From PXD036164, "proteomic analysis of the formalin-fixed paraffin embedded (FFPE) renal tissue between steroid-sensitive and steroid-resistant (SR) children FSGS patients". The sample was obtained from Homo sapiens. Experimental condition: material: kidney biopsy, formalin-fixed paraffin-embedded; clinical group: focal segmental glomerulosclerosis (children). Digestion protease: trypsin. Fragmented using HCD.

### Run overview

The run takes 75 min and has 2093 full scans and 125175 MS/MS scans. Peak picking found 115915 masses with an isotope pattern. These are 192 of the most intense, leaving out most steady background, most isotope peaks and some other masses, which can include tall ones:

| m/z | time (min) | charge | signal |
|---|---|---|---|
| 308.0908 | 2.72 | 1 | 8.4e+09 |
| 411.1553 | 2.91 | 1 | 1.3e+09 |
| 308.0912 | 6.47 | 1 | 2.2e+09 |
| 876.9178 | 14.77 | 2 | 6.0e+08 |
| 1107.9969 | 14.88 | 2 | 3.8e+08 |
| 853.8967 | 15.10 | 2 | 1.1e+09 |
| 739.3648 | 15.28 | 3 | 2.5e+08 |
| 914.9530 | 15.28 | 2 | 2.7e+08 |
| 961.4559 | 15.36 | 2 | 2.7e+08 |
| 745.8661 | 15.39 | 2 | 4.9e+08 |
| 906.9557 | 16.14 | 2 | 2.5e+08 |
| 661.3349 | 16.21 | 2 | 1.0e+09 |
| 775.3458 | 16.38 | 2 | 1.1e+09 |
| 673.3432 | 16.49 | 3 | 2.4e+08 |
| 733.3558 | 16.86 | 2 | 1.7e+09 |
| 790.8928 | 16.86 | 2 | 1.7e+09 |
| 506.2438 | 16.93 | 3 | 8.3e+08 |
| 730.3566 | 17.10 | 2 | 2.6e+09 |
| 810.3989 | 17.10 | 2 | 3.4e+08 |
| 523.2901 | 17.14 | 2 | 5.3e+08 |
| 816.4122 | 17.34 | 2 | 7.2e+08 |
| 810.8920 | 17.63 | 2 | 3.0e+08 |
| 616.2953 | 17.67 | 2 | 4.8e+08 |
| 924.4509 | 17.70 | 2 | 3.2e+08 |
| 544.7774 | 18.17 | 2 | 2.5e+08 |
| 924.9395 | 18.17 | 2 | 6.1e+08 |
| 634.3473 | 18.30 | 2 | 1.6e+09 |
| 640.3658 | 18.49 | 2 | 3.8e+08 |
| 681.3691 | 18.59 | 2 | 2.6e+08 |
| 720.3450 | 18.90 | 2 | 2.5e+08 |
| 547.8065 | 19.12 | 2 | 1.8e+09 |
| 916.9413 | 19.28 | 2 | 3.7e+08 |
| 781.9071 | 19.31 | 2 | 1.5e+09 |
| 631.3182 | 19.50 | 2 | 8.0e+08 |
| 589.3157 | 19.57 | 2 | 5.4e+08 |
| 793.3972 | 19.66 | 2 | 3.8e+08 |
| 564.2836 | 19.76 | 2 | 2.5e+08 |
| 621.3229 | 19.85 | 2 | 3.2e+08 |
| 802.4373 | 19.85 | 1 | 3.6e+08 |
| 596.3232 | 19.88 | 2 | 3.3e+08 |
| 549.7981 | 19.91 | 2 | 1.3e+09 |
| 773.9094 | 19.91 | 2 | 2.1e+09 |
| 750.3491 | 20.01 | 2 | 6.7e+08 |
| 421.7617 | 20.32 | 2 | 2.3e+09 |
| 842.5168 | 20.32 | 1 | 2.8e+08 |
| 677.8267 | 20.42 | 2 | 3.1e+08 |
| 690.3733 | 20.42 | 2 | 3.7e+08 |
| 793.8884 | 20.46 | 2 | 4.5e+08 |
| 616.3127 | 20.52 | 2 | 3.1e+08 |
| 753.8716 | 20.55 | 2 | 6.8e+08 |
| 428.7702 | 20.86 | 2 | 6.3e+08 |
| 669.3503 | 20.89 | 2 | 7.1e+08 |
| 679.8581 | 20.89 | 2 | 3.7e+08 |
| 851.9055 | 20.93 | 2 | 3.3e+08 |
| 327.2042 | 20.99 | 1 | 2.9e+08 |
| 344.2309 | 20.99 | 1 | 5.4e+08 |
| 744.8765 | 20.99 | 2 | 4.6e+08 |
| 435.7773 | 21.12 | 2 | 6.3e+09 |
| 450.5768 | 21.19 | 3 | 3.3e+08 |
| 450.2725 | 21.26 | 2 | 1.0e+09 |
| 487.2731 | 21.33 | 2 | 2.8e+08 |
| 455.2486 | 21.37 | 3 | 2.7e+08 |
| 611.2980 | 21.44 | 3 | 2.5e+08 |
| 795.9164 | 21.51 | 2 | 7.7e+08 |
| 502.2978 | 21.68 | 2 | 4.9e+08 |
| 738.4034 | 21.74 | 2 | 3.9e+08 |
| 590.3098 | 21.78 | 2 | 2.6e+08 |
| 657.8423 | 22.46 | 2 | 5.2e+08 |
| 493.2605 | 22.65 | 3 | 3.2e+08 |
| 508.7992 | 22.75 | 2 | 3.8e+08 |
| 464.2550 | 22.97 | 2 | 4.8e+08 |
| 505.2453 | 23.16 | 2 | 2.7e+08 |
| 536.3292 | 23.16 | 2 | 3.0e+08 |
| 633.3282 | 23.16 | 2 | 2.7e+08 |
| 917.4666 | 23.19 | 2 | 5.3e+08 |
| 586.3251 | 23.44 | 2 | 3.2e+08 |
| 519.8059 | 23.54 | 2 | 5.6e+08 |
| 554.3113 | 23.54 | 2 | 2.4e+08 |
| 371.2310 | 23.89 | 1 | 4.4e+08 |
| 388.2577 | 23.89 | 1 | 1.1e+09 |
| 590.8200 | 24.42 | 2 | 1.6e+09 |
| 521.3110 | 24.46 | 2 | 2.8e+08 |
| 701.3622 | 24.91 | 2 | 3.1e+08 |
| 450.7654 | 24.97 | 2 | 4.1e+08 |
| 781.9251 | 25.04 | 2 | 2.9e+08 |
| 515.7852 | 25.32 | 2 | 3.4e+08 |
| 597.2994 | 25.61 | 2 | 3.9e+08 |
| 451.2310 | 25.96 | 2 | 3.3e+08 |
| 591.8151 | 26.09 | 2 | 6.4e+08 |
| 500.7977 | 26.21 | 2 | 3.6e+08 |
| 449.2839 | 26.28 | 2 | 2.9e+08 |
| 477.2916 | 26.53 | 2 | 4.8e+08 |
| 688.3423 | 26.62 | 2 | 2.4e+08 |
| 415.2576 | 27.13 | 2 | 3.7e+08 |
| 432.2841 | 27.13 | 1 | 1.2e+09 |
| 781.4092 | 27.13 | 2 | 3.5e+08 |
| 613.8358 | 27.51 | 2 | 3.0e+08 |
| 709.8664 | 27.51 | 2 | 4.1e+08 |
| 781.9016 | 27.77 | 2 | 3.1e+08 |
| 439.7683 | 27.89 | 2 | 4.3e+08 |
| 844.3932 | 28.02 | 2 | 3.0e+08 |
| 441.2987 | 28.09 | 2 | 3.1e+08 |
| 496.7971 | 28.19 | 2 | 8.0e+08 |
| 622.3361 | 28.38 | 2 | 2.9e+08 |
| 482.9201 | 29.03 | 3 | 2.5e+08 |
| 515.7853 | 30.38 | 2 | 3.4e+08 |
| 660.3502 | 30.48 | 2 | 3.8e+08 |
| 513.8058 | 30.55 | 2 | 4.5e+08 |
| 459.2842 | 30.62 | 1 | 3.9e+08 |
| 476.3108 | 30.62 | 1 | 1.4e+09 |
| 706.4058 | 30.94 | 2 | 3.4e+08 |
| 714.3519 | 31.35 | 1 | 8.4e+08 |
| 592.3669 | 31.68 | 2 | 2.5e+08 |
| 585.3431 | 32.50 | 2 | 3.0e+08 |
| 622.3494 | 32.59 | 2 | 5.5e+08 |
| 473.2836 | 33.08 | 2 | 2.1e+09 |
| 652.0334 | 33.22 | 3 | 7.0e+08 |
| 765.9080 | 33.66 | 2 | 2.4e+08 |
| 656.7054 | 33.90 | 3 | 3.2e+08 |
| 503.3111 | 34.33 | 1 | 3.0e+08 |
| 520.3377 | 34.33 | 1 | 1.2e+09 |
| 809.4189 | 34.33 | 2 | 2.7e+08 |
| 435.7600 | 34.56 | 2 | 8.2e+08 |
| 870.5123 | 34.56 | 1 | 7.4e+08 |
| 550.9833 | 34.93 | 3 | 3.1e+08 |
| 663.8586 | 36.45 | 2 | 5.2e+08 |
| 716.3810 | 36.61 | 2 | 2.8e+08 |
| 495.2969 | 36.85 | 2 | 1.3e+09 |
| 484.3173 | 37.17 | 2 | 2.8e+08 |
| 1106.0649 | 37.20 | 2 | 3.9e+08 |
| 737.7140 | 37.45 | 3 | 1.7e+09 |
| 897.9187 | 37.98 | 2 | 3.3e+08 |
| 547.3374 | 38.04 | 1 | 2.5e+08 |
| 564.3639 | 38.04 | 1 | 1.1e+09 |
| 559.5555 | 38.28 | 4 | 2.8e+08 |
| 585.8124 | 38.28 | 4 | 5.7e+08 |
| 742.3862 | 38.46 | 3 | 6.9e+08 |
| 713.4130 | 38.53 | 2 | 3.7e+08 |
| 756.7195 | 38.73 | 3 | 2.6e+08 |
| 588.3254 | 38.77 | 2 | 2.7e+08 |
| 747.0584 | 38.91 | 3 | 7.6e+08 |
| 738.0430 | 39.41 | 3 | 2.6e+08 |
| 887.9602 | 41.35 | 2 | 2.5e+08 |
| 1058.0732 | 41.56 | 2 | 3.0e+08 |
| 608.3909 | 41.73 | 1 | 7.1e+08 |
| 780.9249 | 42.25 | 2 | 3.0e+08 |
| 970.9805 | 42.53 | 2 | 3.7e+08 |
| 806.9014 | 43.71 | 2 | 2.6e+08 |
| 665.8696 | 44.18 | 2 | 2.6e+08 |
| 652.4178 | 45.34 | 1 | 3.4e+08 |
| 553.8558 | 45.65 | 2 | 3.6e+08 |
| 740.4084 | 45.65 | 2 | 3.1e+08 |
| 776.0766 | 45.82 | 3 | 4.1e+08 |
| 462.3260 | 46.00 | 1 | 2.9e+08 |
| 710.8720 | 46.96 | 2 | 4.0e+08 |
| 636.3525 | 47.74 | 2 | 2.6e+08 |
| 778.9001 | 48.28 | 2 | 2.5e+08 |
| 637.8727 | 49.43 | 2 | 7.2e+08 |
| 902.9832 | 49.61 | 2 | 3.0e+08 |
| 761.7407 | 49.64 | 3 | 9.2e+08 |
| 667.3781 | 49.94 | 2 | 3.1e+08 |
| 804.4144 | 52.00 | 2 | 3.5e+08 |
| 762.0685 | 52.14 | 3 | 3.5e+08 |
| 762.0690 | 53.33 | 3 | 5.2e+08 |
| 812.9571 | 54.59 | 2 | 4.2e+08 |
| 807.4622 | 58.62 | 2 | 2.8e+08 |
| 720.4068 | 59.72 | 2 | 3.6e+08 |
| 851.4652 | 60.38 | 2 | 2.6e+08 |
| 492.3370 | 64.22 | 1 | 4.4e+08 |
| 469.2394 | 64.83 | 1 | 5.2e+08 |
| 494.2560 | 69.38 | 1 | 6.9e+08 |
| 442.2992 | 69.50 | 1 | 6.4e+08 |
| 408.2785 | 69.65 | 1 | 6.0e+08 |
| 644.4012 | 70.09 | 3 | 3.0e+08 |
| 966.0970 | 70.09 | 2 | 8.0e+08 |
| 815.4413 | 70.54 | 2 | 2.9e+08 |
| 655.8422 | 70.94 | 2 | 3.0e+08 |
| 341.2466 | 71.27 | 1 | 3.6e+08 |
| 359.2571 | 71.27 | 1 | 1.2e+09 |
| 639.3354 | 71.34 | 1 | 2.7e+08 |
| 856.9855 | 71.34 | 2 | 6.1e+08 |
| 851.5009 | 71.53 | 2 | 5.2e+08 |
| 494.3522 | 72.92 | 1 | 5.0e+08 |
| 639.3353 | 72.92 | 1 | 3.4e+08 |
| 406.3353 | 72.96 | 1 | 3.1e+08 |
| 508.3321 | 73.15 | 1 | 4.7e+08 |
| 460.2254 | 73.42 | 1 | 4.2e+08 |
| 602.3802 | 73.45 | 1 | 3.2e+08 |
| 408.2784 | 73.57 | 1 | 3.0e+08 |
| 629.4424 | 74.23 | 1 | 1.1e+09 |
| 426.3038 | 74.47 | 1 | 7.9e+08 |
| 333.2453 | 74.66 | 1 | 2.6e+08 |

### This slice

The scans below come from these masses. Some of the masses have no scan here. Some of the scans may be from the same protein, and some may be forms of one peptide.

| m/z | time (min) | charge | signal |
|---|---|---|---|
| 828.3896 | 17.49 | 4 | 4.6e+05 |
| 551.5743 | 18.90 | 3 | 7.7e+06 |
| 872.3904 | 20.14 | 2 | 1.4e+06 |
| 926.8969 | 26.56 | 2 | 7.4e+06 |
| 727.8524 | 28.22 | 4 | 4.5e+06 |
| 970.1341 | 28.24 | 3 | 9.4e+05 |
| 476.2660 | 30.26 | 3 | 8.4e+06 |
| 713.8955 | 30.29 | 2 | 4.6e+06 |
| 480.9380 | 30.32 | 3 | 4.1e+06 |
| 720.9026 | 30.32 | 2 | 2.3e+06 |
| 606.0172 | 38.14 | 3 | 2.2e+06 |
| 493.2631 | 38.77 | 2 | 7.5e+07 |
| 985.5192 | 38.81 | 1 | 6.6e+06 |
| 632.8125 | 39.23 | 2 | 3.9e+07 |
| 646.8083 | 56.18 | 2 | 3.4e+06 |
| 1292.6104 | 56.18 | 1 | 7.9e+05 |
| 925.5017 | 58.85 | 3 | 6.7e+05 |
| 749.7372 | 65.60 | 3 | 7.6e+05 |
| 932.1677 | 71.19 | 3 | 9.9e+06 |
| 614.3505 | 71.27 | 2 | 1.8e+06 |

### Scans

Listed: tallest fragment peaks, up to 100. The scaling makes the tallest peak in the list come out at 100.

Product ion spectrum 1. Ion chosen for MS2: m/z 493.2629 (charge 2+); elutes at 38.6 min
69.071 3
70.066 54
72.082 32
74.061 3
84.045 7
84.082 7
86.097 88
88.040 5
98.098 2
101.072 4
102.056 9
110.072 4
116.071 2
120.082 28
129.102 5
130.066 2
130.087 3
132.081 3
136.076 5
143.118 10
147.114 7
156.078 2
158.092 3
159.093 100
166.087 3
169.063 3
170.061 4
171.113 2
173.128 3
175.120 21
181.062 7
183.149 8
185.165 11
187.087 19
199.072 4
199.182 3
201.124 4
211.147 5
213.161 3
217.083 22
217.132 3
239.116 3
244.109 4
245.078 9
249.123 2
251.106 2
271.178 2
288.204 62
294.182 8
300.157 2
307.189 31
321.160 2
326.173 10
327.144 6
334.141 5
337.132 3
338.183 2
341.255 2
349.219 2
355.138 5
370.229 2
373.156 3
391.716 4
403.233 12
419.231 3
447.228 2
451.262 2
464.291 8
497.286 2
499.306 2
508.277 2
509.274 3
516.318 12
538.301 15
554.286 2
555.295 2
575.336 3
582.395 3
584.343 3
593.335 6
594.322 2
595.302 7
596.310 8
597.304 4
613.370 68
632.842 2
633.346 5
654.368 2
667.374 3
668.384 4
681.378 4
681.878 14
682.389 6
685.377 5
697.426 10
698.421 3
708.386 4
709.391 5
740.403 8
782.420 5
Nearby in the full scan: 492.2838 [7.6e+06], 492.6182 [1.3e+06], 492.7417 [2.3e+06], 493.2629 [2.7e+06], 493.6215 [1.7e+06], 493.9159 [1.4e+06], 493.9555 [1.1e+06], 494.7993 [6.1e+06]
Peak identities:
y1+	175.120
y2+	288.204
y3+	403.233
y4+	516.318
y5+	613.370
y5++	307.189
b3+	373.156
y1-NH3+	158.092
y2-NH3+	271.178
y6-NH3+	782.420
y6-NH3++	391.716
b2-H2O+	169.063
b3-H2O+	355.138
a1+	102.056
int(PL-CO)	183.149
int(PL)	211.147
int(GW)	244.109
int(PLD)	326.173
imm. P	70.066
imm. E-H2O	84.045
imm. L/I	86.097
imm. D	88.040
imm. W	159.093
Peptide: EGWPLDIR (high, 98%)

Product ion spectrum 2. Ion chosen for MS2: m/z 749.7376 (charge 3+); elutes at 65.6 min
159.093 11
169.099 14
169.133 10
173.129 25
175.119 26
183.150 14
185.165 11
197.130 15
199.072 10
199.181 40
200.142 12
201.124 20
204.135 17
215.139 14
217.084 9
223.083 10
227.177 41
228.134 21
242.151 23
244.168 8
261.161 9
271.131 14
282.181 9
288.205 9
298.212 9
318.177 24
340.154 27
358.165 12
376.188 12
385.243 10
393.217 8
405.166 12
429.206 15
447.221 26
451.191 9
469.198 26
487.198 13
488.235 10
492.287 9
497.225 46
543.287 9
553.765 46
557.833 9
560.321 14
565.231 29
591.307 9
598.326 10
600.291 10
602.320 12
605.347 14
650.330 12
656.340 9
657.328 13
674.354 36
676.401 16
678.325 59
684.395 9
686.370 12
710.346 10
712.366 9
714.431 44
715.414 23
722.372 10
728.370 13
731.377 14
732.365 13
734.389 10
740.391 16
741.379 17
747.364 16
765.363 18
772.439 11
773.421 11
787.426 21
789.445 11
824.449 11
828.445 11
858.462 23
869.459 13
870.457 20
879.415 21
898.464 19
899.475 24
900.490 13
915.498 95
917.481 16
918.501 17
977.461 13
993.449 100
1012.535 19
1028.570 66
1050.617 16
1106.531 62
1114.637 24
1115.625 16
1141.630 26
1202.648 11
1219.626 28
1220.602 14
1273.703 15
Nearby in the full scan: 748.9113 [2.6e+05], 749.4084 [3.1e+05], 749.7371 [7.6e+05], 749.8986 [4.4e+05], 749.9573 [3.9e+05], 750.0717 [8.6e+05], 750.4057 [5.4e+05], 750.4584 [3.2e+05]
Peak identities:
y2+	204.135
y3+	318.177
y4+	447.221
y6+	674.354
y7+	787.426
y8+	858.462
y9+	915.498
y10+	1028.570
b2+	223.083
b4+	451.191
b5+	565.231
b6+	678.325
b7+	765.363
b9+	993.449
b9++	497.225
b10+	1106.531
b10++	553.765
b11+	1219.626
y4-H2O+	429.206
y5-NH3+	543.287
y6-H2O+	656.340
y6-NH3+	657.328
y9-NH3+	898.464
b14-NH3++	722.372
a6+	650.330
int(IS-CO)	173.129
int(LL-CO)	199.181
int(NI-CO)	200.142
int(IS)	201.124
int(LL)	227.177
int(NI)	228.134
int(IGA)	242.151
Peptide: [Formyl]-GHLDNISNNLLIGAINIENGK (medium, 80%); alternatively something unlisted (very low, 20%)

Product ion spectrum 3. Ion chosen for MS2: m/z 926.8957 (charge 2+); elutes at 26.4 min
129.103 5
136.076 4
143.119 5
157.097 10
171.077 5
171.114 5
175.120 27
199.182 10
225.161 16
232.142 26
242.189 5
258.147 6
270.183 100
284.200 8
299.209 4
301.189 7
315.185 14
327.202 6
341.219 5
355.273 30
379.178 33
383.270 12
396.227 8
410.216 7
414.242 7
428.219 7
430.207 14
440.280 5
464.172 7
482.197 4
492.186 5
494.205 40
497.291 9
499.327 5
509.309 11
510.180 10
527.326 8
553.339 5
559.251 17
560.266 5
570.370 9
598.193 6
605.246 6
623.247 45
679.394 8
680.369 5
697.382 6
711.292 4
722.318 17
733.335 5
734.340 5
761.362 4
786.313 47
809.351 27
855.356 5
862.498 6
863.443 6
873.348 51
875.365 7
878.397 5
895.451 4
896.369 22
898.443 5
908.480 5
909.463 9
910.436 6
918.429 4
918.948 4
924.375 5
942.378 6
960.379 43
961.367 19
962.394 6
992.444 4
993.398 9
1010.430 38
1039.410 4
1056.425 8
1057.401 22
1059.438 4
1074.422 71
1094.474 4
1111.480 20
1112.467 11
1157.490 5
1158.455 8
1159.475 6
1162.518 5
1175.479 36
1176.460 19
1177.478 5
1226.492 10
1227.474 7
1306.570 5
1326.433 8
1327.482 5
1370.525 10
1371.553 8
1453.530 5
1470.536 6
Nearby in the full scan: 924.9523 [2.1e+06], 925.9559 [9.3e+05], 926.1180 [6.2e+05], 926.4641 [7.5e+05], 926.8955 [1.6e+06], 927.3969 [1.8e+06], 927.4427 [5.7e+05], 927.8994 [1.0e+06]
Peak identities:
y1+	175.120
y2+	232.142
y3+	379.178
y4+	494.205
y5+	623.247
y6+	786.313
y7+	873.348
y8+	960.379
y9+	1074.422
y10+	1175.479
y13+	1470.536
b2+	157.097
b3+	270.183
b4+	383.270
b6+	527.326
y4-CH4SO+	430.207
y5-CH4SO+	559.251
y5-H2O+	605.246
y6-CH4SO+	722.318
y7-CH4SO+	809.351
y8-H2O+	942.378
y9-CH4SO+	1010.430
y9-H2O+	1056.425
y9-NH3+	1057.401
y10-NH3+	1158.455
b6-H2O+	509.309
b8-H2O+	761.362
a2+	129.103
a3+	242.189
a4+	355.273
a6+	499.327
int(GL-CO)	143.119
int(GL)	171.114
int(IGS)	258.147
int(GLI)	284.200
int(GLIG)	341.219
imm. Y	136.076
Peptide: VGLIGSC[Trioxidation]TNSSYEDM[Oxidation]GR (fairly high, 90%)

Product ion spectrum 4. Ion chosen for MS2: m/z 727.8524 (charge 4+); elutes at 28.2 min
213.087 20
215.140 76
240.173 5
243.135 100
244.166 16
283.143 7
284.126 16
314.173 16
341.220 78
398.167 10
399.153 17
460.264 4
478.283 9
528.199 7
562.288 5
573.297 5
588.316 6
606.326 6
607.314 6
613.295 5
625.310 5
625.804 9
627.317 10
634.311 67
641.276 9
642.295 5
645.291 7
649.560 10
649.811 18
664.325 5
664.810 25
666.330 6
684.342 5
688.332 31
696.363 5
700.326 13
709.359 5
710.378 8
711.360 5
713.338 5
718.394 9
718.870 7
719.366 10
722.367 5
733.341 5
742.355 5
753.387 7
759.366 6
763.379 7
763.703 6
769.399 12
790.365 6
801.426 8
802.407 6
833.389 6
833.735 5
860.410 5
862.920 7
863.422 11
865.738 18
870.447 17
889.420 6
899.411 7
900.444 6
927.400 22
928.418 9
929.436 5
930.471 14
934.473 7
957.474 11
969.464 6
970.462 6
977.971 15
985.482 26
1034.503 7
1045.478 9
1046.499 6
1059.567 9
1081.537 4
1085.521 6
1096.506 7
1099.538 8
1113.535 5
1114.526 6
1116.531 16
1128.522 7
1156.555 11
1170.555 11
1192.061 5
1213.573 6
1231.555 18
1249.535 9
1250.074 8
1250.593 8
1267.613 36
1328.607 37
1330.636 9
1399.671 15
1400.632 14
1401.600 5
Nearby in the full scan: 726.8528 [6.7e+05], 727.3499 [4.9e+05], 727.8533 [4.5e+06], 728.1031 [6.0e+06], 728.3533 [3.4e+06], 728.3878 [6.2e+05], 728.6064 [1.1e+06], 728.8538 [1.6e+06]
Peak identities:
y2+	244.166
y3+	341.220
y4+	478.283
y5+	606.326
y6+	769.399
y7+	870.447
y8+	985.482
y9+	1113.535
y10+	1170.555
y11+	1267.613
y11++	634.311
y16++	929.436
y17++	977.971
y18++	1034.503
y20++	1156.555
y21++	1192.061
y22+++	833.389
y23+++	865.738
y23++++	649.560
y24+++	889.420
b2+	243.135
b3+	314.173
y9-NH3+	1096.506
y11-NH3+	1250.593
y11-H2O++	625.310
y17-NH3++	969.464
a2+	215.140
int(PD)	213.087
int(PK[Methyl])	240.173
int(PGQ)	283.143
int(APD)	284.126
int(DPGQ)	398.167
int(PDAD)	399.153
int(PDADEL)	641.276
int(PK[Methyl]GEFD)	688.332
y23++++ isotope	649.811
Peptide: LEAPDADELPK[Methyl]GEFDPGQDTYQHPPK (low, 55%); alternatively LEAPDADELPKGE[Methyl]FDPGQDTYQHPPK (very low, 20%); alternatively LEAPDADELPKGEFD[Methyl]PGQDTYQHPPK (very low, 15%)

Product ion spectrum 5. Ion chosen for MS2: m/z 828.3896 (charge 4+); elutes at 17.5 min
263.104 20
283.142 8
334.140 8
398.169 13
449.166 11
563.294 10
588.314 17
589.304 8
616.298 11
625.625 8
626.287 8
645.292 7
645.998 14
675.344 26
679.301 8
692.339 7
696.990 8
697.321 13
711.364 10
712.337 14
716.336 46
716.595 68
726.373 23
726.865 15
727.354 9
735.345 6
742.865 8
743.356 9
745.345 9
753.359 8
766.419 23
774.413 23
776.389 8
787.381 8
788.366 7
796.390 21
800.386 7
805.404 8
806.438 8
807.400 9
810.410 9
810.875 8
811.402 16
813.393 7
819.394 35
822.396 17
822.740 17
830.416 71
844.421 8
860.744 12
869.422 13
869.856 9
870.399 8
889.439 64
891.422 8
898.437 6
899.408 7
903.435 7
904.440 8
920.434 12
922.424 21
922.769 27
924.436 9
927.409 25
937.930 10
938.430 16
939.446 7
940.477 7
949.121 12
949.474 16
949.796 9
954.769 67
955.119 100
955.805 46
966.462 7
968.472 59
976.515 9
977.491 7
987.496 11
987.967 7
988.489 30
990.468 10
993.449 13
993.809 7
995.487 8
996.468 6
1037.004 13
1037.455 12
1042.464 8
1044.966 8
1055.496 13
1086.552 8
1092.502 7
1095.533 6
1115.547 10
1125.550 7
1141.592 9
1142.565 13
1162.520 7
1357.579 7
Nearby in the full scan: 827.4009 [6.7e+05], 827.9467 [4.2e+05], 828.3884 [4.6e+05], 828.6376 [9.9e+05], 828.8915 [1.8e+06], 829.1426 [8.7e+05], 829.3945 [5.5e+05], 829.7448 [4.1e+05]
Peak identities:
y5+	588.314
y6+	675.344
y7+	774.413
y8+	889.439
y9+	988.489
y10+	1125.550
y10++	563.294
y14++	742.865
y15++	800.386
y18++	968.472
y18+++	645.998
y19++	1037.004
y22+++	822.396
y23+++	860.744
y24+++	903.435
y25+++	922.424
y26+++	954.769
b3+	334.140
b4+	449.166
int(PGQ)	283.142
int(DPGQ)	398.169
Peptide: GEFDPGQDTYQHPPK[Methyl]DSSGQHVDVSPTSQR (medium, 75%); alternatively GEFDPGQDTYQHPPKD[Methyl]SSGQHVDVSPTSQR (very low, 10%); alternatively something unlisted (very low, 15%)

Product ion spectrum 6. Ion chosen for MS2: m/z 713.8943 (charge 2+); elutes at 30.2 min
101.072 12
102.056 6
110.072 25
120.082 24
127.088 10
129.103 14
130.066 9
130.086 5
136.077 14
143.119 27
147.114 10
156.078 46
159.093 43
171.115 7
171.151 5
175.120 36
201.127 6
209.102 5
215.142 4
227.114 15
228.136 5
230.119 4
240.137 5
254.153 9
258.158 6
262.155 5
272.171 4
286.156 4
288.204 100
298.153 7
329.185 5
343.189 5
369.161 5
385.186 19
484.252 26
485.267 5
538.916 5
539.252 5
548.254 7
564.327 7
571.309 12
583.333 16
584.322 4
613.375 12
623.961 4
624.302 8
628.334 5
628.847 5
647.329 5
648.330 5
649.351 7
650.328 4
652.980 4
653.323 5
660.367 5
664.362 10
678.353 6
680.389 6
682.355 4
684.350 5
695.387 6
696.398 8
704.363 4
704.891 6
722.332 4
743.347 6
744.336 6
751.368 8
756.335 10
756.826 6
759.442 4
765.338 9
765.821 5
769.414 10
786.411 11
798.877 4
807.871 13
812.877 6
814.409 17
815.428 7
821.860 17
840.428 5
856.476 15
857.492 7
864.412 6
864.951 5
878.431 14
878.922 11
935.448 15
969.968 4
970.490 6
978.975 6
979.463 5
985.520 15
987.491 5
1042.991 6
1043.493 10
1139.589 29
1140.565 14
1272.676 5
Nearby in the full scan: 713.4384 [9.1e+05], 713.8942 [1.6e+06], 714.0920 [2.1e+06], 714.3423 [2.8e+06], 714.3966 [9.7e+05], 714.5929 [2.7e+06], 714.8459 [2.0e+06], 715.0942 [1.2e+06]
Against scan 1, this peptide measures about 441.26 Da heavier. Shared peaks include that scan's y1+, y2+ and y5+. Shifted by that mass: that scan's b3+ to 814.409 (b7+ here).
Peak identities:
y1+	175.120
y2+	288.204
y5+	613.375
y7+	856.476
y8+	985.520
y9++	564.327
y10++	628.847
y11++	664.362
b2+	171.115
b5+	571.309
b6+	628.334
b7+	814.409
b10+	1139.589
y8-H2O++	484.252
a2+	143.119
precursor-H2O++	704.891
int(K[Methyl]EG)	329.185
imm. E	102.056
imm. W	159.093
Peptide: VAEK[Methyl]EGWPLDIR (fairly high, 85%); alternatively VAE[Methyl]KEGWPLDIR (very low, 5%)

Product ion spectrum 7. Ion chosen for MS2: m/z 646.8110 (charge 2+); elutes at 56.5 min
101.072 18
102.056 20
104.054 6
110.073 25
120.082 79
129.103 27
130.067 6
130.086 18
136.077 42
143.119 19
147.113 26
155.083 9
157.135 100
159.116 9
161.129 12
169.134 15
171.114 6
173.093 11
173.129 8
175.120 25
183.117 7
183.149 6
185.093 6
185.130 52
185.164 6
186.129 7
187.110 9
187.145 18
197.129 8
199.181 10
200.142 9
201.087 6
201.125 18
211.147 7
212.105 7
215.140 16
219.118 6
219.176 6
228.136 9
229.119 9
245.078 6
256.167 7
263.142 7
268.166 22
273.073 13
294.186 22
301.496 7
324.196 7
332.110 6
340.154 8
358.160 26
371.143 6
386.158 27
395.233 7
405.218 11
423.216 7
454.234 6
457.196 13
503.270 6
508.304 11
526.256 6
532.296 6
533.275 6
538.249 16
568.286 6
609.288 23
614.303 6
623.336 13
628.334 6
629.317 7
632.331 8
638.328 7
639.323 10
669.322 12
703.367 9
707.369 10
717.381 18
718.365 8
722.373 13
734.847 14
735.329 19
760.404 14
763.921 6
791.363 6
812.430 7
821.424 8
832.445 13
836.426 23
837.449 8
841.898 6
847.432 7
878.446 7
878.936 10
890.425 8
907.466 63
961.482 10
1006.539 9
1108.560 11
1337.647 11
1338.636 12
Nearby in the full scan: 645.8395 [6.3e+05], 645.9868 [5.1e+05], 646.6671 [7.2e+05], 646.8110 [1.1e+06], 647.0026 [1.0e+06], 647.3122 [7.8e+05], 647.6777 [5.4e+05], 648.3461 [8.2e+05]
Peak identities:
y1+	147.113
y2+	294.186
y4+	538.249
y5+	609.288
y6+	722.373
y7+	836.426
y8+	907.466
y8++	454.234
y10++	568.286
b2+	273.073
b3+	386.158
b4+	457.196
y1-H2O+	129.103
y1-NH3+	130.086
y3-H2O+	405.218
y8-NH3+	890.425
a2+	245.078
a3+	358.160
imm. E	102.056
imm. F	120.082
Peptide: [Formyl]-EDIANLADEFK (fairly high, 90%)

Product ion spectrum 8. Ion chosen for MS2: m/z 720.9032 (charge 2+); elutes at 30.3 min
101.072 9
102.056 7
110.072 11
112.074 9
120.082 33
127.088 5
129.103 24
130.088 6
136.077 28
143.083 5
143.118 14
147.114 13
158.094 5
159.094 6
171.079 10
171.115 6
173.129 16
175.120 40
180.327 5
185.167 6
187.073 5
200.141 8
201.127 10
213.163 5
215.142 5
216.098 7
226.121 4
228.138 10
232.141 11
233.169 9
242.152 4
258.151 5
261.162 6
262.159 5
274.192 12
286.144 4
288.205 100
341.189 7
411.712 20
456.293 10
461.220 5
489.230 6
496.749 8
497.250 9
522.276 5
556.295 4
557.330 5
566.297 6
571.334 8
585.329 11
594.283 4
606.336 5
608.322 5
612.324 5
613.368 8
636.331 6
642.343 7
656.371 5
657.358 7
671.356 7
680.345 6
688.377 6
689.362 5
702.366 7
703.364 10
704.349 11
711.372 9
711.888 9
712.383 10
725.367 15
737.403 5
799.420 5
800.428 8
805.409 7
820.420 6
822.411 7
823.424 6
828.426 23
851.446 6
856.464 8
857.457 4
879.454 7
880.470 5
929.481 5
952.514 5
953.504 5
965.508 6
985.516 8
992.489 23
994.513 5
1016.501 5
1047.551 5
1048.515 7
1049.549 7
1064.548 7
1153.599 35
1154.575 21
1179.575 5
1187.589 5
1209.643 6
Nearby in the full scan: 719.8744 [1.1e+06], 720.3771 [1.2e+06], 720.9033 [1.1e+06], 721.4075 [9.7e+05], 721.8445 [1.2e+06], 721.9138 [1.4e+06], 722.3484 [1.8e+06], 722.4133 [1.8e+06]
Compared with scan 6, this peptide measures about 14.02 Da heavier. Recurring here: scan 6's b2+, y1+, y2+, y5+, y7+ and y8+. Moved by the same mass, divided by the ion's charge: scan 6's b5+ to 585.329, b6+ to 642.343, b7+ to 828.426, b10+ to 1153.599, y9++ to 571.334.
Peak identities:
y1+	175.120
y2+	288.205
y5+	613.368
y7+	856.464
y8+	985.516
y9++	571.334
y11++	671.356
b2+	171.115
b4+	456.293
b5+	585.329
b6+	642.343
b7+	828.426
b10+	1153.599
y1-NH3+	158.094
a2+	143.118
a5+	557.330
precursor-H2O++	711.888
precursor-NH3++	712.383
imm. E	102.056
imm. W	159.094
Peptide: VAEK[Dimethyl]EGWPLDIR (fairly high, 90%)

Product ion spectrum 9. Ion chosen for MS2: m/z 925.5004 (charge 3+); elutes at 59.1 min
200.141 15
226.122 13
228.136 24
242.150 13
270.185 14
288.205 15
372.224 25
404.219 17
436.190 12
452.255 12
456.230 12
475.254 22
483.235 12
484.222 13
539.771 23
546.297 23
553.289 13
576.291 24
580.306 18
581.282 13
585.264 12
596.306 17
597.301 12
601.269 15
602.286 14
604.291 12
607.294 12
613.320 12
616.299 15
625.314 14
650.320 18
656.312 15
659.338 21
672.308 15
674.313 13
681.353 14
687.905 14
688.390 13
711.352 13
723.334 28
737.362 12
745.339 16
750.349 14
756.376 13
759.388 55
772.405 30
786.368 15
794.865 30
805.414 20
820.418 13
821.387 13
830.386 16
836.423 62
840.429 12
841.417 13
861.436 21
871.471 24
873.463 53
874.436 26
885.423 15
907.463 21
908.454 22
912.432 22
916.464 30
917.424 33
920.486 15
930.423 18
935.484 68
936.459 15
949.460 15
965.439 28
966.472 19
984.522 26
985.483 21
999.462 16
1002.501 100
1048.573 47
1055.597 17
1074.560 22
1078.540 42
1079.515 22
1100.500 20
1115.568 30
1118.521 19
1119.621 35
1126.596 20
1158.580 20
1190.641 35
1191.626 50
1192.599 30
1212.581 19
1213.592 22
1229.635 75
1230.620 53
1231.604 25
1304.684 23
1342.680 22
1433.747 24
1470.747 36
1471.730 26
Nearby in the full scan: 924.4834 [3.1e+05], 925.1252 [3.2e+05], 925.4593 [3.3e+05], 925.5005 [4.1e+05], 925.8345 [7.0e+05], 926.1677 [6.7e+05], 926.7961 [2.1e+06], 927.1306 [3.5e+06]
Peak identities:
y4+	475.254
y5+	546.297
y8+	873.463
y9+	1002.501
y10+	1115.568
y11+	1229.635
y14+	1470.747
y21++	1119.621
b6+	650.320
b7+	737.362
b9+	965.439
b10+	1078.540
b10++	539.771
b11+	1191.626
b11++	596.306
b12+	1304.684
b13++	681.353
y9-NH3+	985.483
y11-NH3+	1212.581
int(IGA)	242.150
y11-NH3+ isotope	1213.592
Peptide: GHLDNISNNLLIGAINIENGK[Formyl]ANSVR (fairly high, 90%)

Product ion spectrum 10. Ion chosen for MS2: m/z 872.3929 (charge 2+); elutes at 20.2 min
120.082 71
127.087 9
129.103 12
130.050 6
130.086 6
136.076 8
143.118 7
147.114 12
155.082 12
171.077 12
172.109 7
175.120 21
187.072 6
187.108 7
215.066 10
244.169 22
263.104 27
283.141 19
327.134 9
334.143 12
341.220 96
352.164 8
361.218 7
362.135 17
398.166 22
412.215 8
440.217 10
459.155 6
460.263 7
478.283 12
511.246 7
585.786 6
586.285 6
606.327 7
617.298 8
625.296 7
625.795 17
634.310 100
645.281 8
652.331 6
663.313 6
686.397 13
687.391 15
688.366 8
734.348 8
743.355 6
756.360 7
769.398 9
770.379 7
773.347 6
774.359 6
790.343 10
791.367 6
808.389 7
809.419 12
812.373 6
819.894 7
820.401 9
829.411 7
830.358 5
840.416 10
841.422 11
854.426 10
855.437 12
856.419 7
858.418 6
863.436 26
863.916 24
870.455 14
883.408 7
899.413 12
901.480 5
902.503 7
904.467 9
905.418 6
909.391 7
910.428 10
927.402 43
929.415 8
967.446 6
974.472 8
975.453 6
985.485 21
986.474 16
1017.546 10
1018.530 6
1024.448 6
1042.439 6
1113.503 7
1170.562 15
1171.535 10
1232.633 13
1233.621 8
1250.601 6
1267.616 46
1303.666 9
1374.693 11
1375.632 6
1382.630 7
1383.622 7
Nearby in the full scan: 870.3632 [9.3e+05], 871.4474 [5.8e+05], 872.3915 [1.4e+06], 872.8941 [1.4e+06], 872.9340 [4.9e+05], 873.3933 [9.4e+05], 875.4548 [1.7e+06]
Peak identities:
y1+	147.114
y2+	244.169
y3+	341.220
y4+	478.283
y5+	606.327
y6+	769.398
y7+	870.455
y8+	985.485
y10+	1170.562
y10++	585.786
y11+	1267.616
y11++	634.310
y12+	1382.630
b2+	215.066
b3+	362.135
y1-H2O+	129.103
y1-NH3+	130.086
y8-H2O+	967.446
y11-NH3+	1250.601
y11-H2O++	625.296
y11-NH3++	625.795
y13-H2O++	756.360
b4-H2O+	459.155
b14-H2O++	790.343
a2+	187.072
a3+	334.143
int(PG-CO)	127.087
int(PG)	155.082
int(FD)	263.104
int(PGQ)	283.141
int(DPGQ)	398.166
imm. F	120.082
imm. Y	136.076
y10++ isotope	586.285
y12+ isotope	1383.622
Peptide: [Formyl]-GEFDPGQDTYQHPPK (medium, 65%); alternatively something unlisted (very low, 35%)

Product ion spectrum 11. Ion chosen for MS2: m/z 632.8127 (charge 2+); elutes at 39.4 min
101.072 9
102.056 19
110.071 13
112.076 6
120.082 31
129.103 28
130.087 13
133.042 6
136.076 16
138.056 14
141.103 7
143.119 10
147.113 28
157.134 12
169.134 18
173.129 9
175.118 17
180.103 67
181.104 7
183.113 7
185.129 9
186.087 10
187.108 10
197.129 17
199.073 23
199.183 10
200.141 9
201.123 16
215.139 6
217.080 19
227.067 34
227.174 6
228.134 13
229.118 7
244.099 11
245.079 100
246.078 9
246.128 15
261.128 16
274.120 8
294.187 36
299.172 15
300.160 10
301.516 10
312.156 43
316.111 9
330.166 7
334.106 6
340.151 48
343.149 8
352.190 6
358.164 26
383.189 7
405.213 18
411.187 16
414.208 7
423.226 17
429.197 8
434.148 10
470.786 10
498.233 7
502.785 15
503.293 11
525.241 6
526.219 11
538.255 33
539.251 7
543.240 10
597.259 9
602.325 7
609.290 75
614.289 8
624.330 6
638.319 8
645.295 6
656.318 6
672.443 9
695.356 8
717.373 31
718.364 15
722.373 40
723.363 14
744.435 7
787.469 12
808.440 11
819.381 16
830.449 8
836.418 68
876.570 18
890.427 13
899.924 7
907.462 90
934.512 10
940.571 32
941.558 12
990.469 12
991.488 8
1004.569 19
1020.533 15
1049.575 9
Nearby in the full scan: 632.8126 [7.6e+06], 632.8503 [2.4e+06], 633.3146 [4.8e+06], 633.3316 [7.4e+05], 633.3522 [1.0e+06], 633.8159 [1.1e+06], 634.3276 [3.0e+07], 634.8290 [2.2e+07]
Against scan 7, the neutral mass is about 28.00 Da lighter. The peaks in common include that scan's y1+, y2+, y4+, y5+, y6+, y7+ and y8+. Shifted by that mass: scan 7's b2+ to 245.079, b3+ to 358.164, b4+ to 429.197.
Peak identities:
y1+	147.113
y2+	294.187
y3+	423.226
y4+	538.255
y5+	609.290
y6+	722.373
y7+	836.418
y8+	907.462
y9+	1020.533
b2+	245.079
b3+	358.164
b4+	429.197
b5+	543.240
b6+	656.318
y1-H2O+	129.103
y1-NH3+	130.087
y3-H2O+	405.213
y7-NH3+	819.381
y8-NH3+	890.427
b2-H2O+	227.067
b3-H2O+	340.151
b4-H2O+	411.187
b5-NH3+	526.219
b6-H2O+	638.319
a1+	102.056
a2+	217.080
a3+	330.166
int(IA-CO)	157.134
int(IA)	185.129
int(AN)	186.087
int(NL-CO)	200.141
int(DI-CO)	201.123
int(NL)	228.134
int(DI)	229.118
int(IAN)	299.172
imm. F	120.082
Peptide: EDIANLADEFK (high, 99%)

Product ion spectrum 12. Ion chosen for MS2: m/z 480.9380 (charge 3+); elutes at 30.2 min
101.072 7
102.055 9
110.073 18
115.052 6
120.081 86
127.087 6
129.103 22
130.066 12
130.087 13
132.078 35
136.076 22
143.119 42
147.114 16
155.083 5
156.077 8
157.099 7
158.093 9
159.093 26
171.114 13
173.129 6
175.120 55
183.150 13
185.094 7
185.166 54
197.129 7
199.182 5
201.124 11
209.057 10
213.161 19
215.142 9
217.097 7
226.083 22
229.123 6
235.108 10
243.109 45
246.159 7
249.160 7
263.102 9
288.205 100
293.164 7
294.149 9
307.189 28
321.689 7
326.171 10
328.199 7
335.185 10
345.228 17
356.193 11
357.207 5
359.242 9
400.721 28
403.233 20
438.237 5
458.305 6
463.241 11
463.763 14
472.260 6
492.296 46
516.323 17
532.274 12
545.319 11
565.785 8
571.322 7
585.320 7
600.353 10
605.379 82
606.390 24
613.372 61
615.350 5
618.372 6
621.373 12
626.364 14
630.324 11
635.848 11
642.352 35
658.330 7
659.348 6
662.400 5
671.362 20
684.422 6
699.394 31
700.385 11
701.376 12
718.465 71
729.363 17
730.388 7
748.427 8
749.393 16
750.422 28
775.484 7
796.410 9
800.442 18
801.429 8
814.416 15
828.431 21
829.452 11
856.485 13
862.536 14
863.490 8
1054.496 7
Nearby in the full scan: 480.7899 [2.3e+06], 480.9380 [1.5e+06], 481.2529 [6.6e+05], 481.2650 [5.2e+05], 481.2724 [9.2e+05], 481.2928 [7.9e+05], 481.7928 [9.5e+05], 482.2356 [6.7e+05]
Same neutral mass as scan 8, in a different charge state and at about the same time. Recurring here: that scan's b2+, b6+, b7+, y1+, y2+, y5+, y9++ and y11++.
Peak identities:
y1+	175.120
y2+	288.205
y3+	403.233
y4+	516.323
y5+	613.372
y5++	307.189
y9++	571.322
y10++	635.848
y11++	671.362
b2+	171.114
b5++	293.164
b6+	642.352
b7+	828.431
b8++	463.241
y1-NH3+	158.093
a2+	143.119
int(PLD)	326.171
imm. E	102.055
imm. W	159.093
Peptide: VAEK[Dimethyl]EGWPLDIR (fairly high, 85%); alternatively something unlisted (very low, 15%)

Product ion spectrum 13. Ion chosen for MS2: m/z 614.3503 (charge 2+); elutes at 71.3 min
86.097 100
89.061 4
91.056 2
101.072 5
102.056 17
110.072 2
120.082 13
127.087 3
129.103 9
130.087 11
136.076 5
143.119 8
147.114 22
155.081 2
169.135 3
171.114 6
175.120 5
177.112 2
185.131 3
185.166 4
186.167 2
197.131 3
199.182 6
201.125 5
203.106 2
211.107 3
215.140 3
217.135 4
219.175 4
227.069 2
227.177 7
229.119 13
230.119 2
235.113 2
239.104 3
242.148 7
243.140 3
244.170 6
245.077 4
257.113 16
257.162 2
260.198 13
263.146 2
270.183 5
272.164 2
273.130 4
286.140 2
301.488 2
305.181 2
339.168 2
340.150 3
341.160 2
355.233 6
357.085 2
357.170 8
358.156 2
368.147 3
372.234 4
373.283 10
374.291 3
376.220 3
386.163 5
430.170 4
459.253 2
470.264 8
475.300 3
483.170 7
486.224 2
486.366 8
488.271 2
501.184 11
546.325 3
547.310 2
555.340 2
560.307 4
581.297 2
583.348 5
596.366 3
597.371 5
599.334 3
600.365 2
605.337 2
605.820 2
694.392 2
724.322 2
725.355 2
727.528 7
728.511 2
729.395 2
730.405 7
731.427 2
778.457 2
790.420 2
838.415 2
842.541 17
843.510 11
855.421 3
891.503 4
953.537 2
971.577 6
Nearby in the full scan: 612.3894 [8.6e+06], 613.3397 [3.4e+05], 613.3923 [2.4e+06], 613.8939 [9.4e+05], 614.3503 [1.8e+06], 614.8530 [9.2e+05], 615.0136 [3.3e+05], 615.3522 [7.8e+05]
Peak identities:
y1+	147.114
y2+	260.198
y3+	373.283
y4+	486.366
y7+	842.541
y8+	971.577
b2+	257.113
b3+	386.163
b4+	501.184
b7+	855.421
y1-H2O+	129.103
y1-NH3+	130.087
b2-H2O+	239.104
b3-H2O+	368.147
b4-H2O+	483.170
b6-H2O+	724.322
a2+	229.119
a3+	358.156
precursor-H2O++	605.337
int(IL-CO)	199.182
int(ED-H2O)	227.069
int(IL)	227.177
int(ED)	245.077
int(LQI)	355.233
int(DLQI)	470.264
int(EDLQ)	486.224
imm. L/I	86.097
imm. Q	101.072
imm. E	102.056
Peptide: [Formyl]-DLEDLQILIK (medium, 75%); alternatively something unlisted (very low, 25%)

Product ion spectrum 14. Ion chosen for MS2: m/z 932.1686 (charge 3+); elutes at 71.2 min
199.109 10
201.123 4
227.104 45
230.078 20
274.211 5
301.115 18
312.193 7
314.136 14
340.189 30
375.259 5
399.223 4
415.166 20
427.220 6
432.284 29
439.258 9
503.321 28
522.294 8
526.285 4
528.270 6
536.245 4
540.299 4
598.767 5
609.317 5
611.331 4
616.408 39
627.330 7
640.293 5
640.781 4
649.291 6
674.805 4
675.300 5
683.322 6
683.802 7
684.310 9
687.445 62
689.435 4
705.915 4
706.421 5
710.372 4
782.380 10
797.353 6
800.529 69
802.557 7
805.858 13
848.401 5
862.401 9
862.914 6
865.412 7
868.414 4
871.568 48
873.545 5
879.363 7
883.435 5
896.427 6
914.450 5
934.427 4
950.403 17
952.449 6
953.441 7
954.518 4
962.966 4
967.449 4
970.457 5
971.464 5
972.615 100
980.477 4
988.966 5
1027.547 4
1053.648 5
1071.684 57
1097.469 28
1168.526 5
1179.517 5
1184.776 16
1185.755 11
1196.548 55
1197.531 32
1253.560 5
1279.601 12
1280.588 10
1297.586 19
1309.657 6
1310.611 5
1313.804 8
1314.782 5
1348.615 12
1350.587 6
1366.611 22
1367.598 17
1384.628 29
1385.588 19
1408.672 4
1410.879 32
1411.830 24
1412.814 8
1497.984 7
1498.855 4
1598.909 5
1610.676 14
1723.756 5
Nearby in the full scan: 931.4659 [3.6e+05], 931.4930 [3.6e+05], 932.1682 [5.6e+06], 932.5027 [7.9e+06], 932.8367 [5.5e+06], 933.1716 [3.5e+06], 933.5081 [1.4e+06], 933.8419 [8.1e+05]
Peak identities: no ion series assigned
Peptide: no reliable match

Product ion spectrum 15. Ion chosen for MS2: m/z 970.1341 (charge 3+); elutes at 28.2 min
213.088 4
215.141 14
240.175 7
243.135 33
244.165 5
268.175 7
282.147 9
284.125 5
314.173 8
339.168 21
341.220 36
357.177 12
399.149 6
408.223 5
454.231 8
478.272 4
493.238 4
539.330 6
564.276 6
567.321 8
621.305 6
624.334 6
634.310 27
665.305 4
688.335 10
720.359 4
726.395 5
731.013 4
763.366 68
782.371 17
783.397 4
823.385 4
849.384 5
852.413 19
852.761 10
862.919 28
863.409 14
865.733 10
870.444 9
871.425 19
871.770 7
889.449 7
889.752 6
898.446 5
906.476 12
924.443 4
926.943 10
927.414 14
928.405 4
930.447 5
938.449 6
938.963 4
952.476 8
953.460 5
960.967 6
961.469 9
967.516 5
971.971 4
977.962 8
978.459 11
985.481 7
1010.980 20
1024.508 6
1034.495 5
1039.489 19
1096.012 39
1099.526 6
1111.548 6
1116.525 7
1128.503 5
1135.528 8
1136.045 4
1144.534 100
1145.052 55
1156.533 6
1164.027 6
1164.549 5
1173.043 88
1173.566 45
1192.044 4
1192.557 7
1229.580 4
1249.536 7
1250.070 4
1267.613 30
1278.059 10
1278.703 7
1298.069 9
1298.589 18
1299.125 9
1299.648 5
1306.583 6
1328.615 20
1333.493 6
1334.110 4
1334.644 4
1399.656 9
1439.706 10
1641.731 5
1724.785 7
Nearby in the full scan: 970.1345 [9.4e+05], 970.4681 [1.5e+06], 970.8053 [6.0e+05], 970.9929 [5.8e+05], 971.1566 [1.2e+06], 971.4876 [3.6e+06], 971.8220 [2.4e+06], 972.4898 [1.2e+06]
Peak identities:
y2+	244.165
y3+	341.220
y4+	478.272
y7+	870.444
y8+	985.481
y8++	493.238
y11+	1267.613
y11++	634.310
y17++	977.962
y18++	1034.495
y20++	1156.533
y21++	1192.044
y23+++	865.733
b2+	243.135
b3+	314.173
y14-NH3+	1641.731
y15-H2O++	849.384
b18-H2O++	953.460
b19-H2O++	1010.980
a2+	215.141
y17++ isotope	978.459
Peptide: LEAPDADELPK[Methyl]GEFDPGQDTYQHPPK (very low, 25%); alternatively LEAPDADELPKGE[Methyl]FDPGQDTYQHPPK (very low, 10%); alternatively LEAPDADELPKGEFD[Methyl]PGQDTYQHPPK (very low, 5%); alternatively something unlisted (low, 60%)

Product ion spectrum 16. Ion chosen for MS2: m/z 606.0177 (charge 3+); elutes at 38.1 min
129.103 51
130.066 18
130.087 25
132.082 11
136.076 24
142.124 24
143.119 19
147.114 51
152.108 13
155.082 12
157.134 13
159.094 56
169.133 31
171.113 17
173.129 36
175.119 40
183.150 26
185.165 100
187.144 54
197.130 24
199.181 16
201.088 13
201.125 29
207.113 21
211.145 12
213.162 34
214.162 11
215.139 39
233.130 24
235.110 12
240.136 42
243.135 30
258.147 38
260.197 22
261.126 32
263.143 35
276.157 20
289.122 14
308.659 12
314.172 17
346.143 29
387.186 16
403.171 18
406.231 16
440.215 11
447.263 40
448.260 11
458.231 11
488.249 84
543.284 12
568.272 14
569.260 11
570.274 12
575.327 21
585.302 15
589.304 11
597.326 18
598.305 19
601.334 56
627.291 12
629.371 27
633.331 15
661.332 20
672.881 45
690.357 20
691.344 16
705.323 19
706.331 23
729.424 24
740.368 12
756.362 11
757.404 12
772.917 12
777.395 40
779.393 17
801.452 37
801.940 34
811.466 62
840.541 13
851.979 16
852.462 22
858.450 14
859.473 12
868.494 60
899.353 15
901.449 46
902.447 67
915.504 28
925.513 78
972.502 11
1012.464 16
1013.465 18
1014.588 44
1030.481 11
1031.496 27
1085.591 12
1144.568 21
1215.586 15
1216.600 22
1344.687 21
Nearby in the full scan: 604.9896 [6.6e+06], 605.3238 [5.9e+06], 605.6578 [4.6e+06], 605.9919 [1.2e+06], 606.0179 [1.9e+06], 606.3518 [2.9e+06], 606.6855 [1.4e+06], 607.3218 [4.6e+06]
Peak identities:
y1+	147.114
y2+	260.197
y3++	187.144
y7+	840.541
y11++	629.371
y12++	672.881
y13++	729.424
y15++	801.452
y16++	851.979
b2+	215.139
b13+	1344.687
y1-H2O+	129.103
y1-NH3+	130.087
b2-H2O+	197.130
imm. W	159.094
Peptide: LTGSLSGWSSPK[Dimethyl]DVILK (medium, 75%); alternatively something unlisted (very low, 25%)

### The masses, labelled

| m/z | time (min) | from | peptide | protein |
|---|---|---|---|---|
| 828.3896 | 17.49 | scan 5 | GEFDPGQDTYQHPPK[Methyl]DSSGQHVDVSPTSQR (site uncertain) | ACO2 |
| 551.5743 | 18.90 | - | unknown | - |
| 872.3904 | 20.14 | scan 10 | [Formyl]-GEFDPGQDTYQHPPK (uncertain) | ACO2, if the peptide is right |
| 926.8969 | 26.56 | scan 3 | VGLIGSC[Trioxidation]TNSSYEDM[Oxidation]GR | ACO2 |
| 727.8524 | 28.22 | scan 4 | LEAPDADELPK[Methyl]GEFDPGQDTYQHPPK (site uncertain) | ACO2 |
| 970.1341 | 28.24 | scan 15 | LEAPDADELPK[Methyl]GEFDPGQDTYQHPPK (only a guess) | ACO2, if the peptide is right |
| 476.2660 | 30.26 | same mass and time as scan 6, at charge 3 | VAEK[Methyl]EGWPLDIR (site uncertain) | ACO2 |
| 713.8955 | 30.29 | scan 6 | VAEK[Methyl]EGWPLDIR (site uncertain) | ACO2 |
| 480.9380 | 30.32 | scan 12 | VAEK[Dimethyl]EGWPLDIR | ACO2 |
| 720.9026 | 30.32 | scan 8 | VAEK[Dimethyl]EGWPLDIR | ACO2 |
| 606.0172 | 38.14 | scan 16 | LTGSLSGWSSPK[Dimethyl]DVILK (uncertain) | ACO2, if the peptide is right |
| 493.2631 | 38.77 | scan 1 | EGWPLDIR | ACO2 |
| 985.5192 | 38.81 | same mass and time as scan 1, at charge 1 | EGWPLDIR | ACO2 |
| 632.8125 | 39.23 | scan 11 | EDIANLADEFK | ACO2 |
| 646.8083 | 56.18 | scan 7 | [Formyl]-EDIANLADEFK | ACO2 |
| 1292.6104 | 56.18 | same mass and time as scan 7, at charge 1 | [Formyl]-EDIANLADEFK | ACO2 |
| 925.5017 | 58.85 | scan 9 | GHLDNISNNLLIGAINIENGK[Formyl]ANSVR | ACO2 |
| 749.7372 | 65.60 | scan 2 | [Formyl]-GHLDNISNNLLIGAINIENGK (uncertain) | ACO2, if the peptide is right |
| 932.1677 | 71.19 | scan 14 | unknown | - |
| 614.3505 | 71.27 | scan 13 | [Formyl]-DLEDLQILIK (uncertain) | ACO2, if the peptide is right |

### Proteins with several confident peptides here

- Scans 1, 3, 4, 5, 6, 7, 8, 9, 11 and 12: 7 peptides of Aconitate hydratase, mitochondrial (ACO2, Q99798). These scans cover residues 313-323, 367-395, 524-564 and 608-633 of its 780 residues. Scans 2, 10, 13, 15 and 16 may belong here too.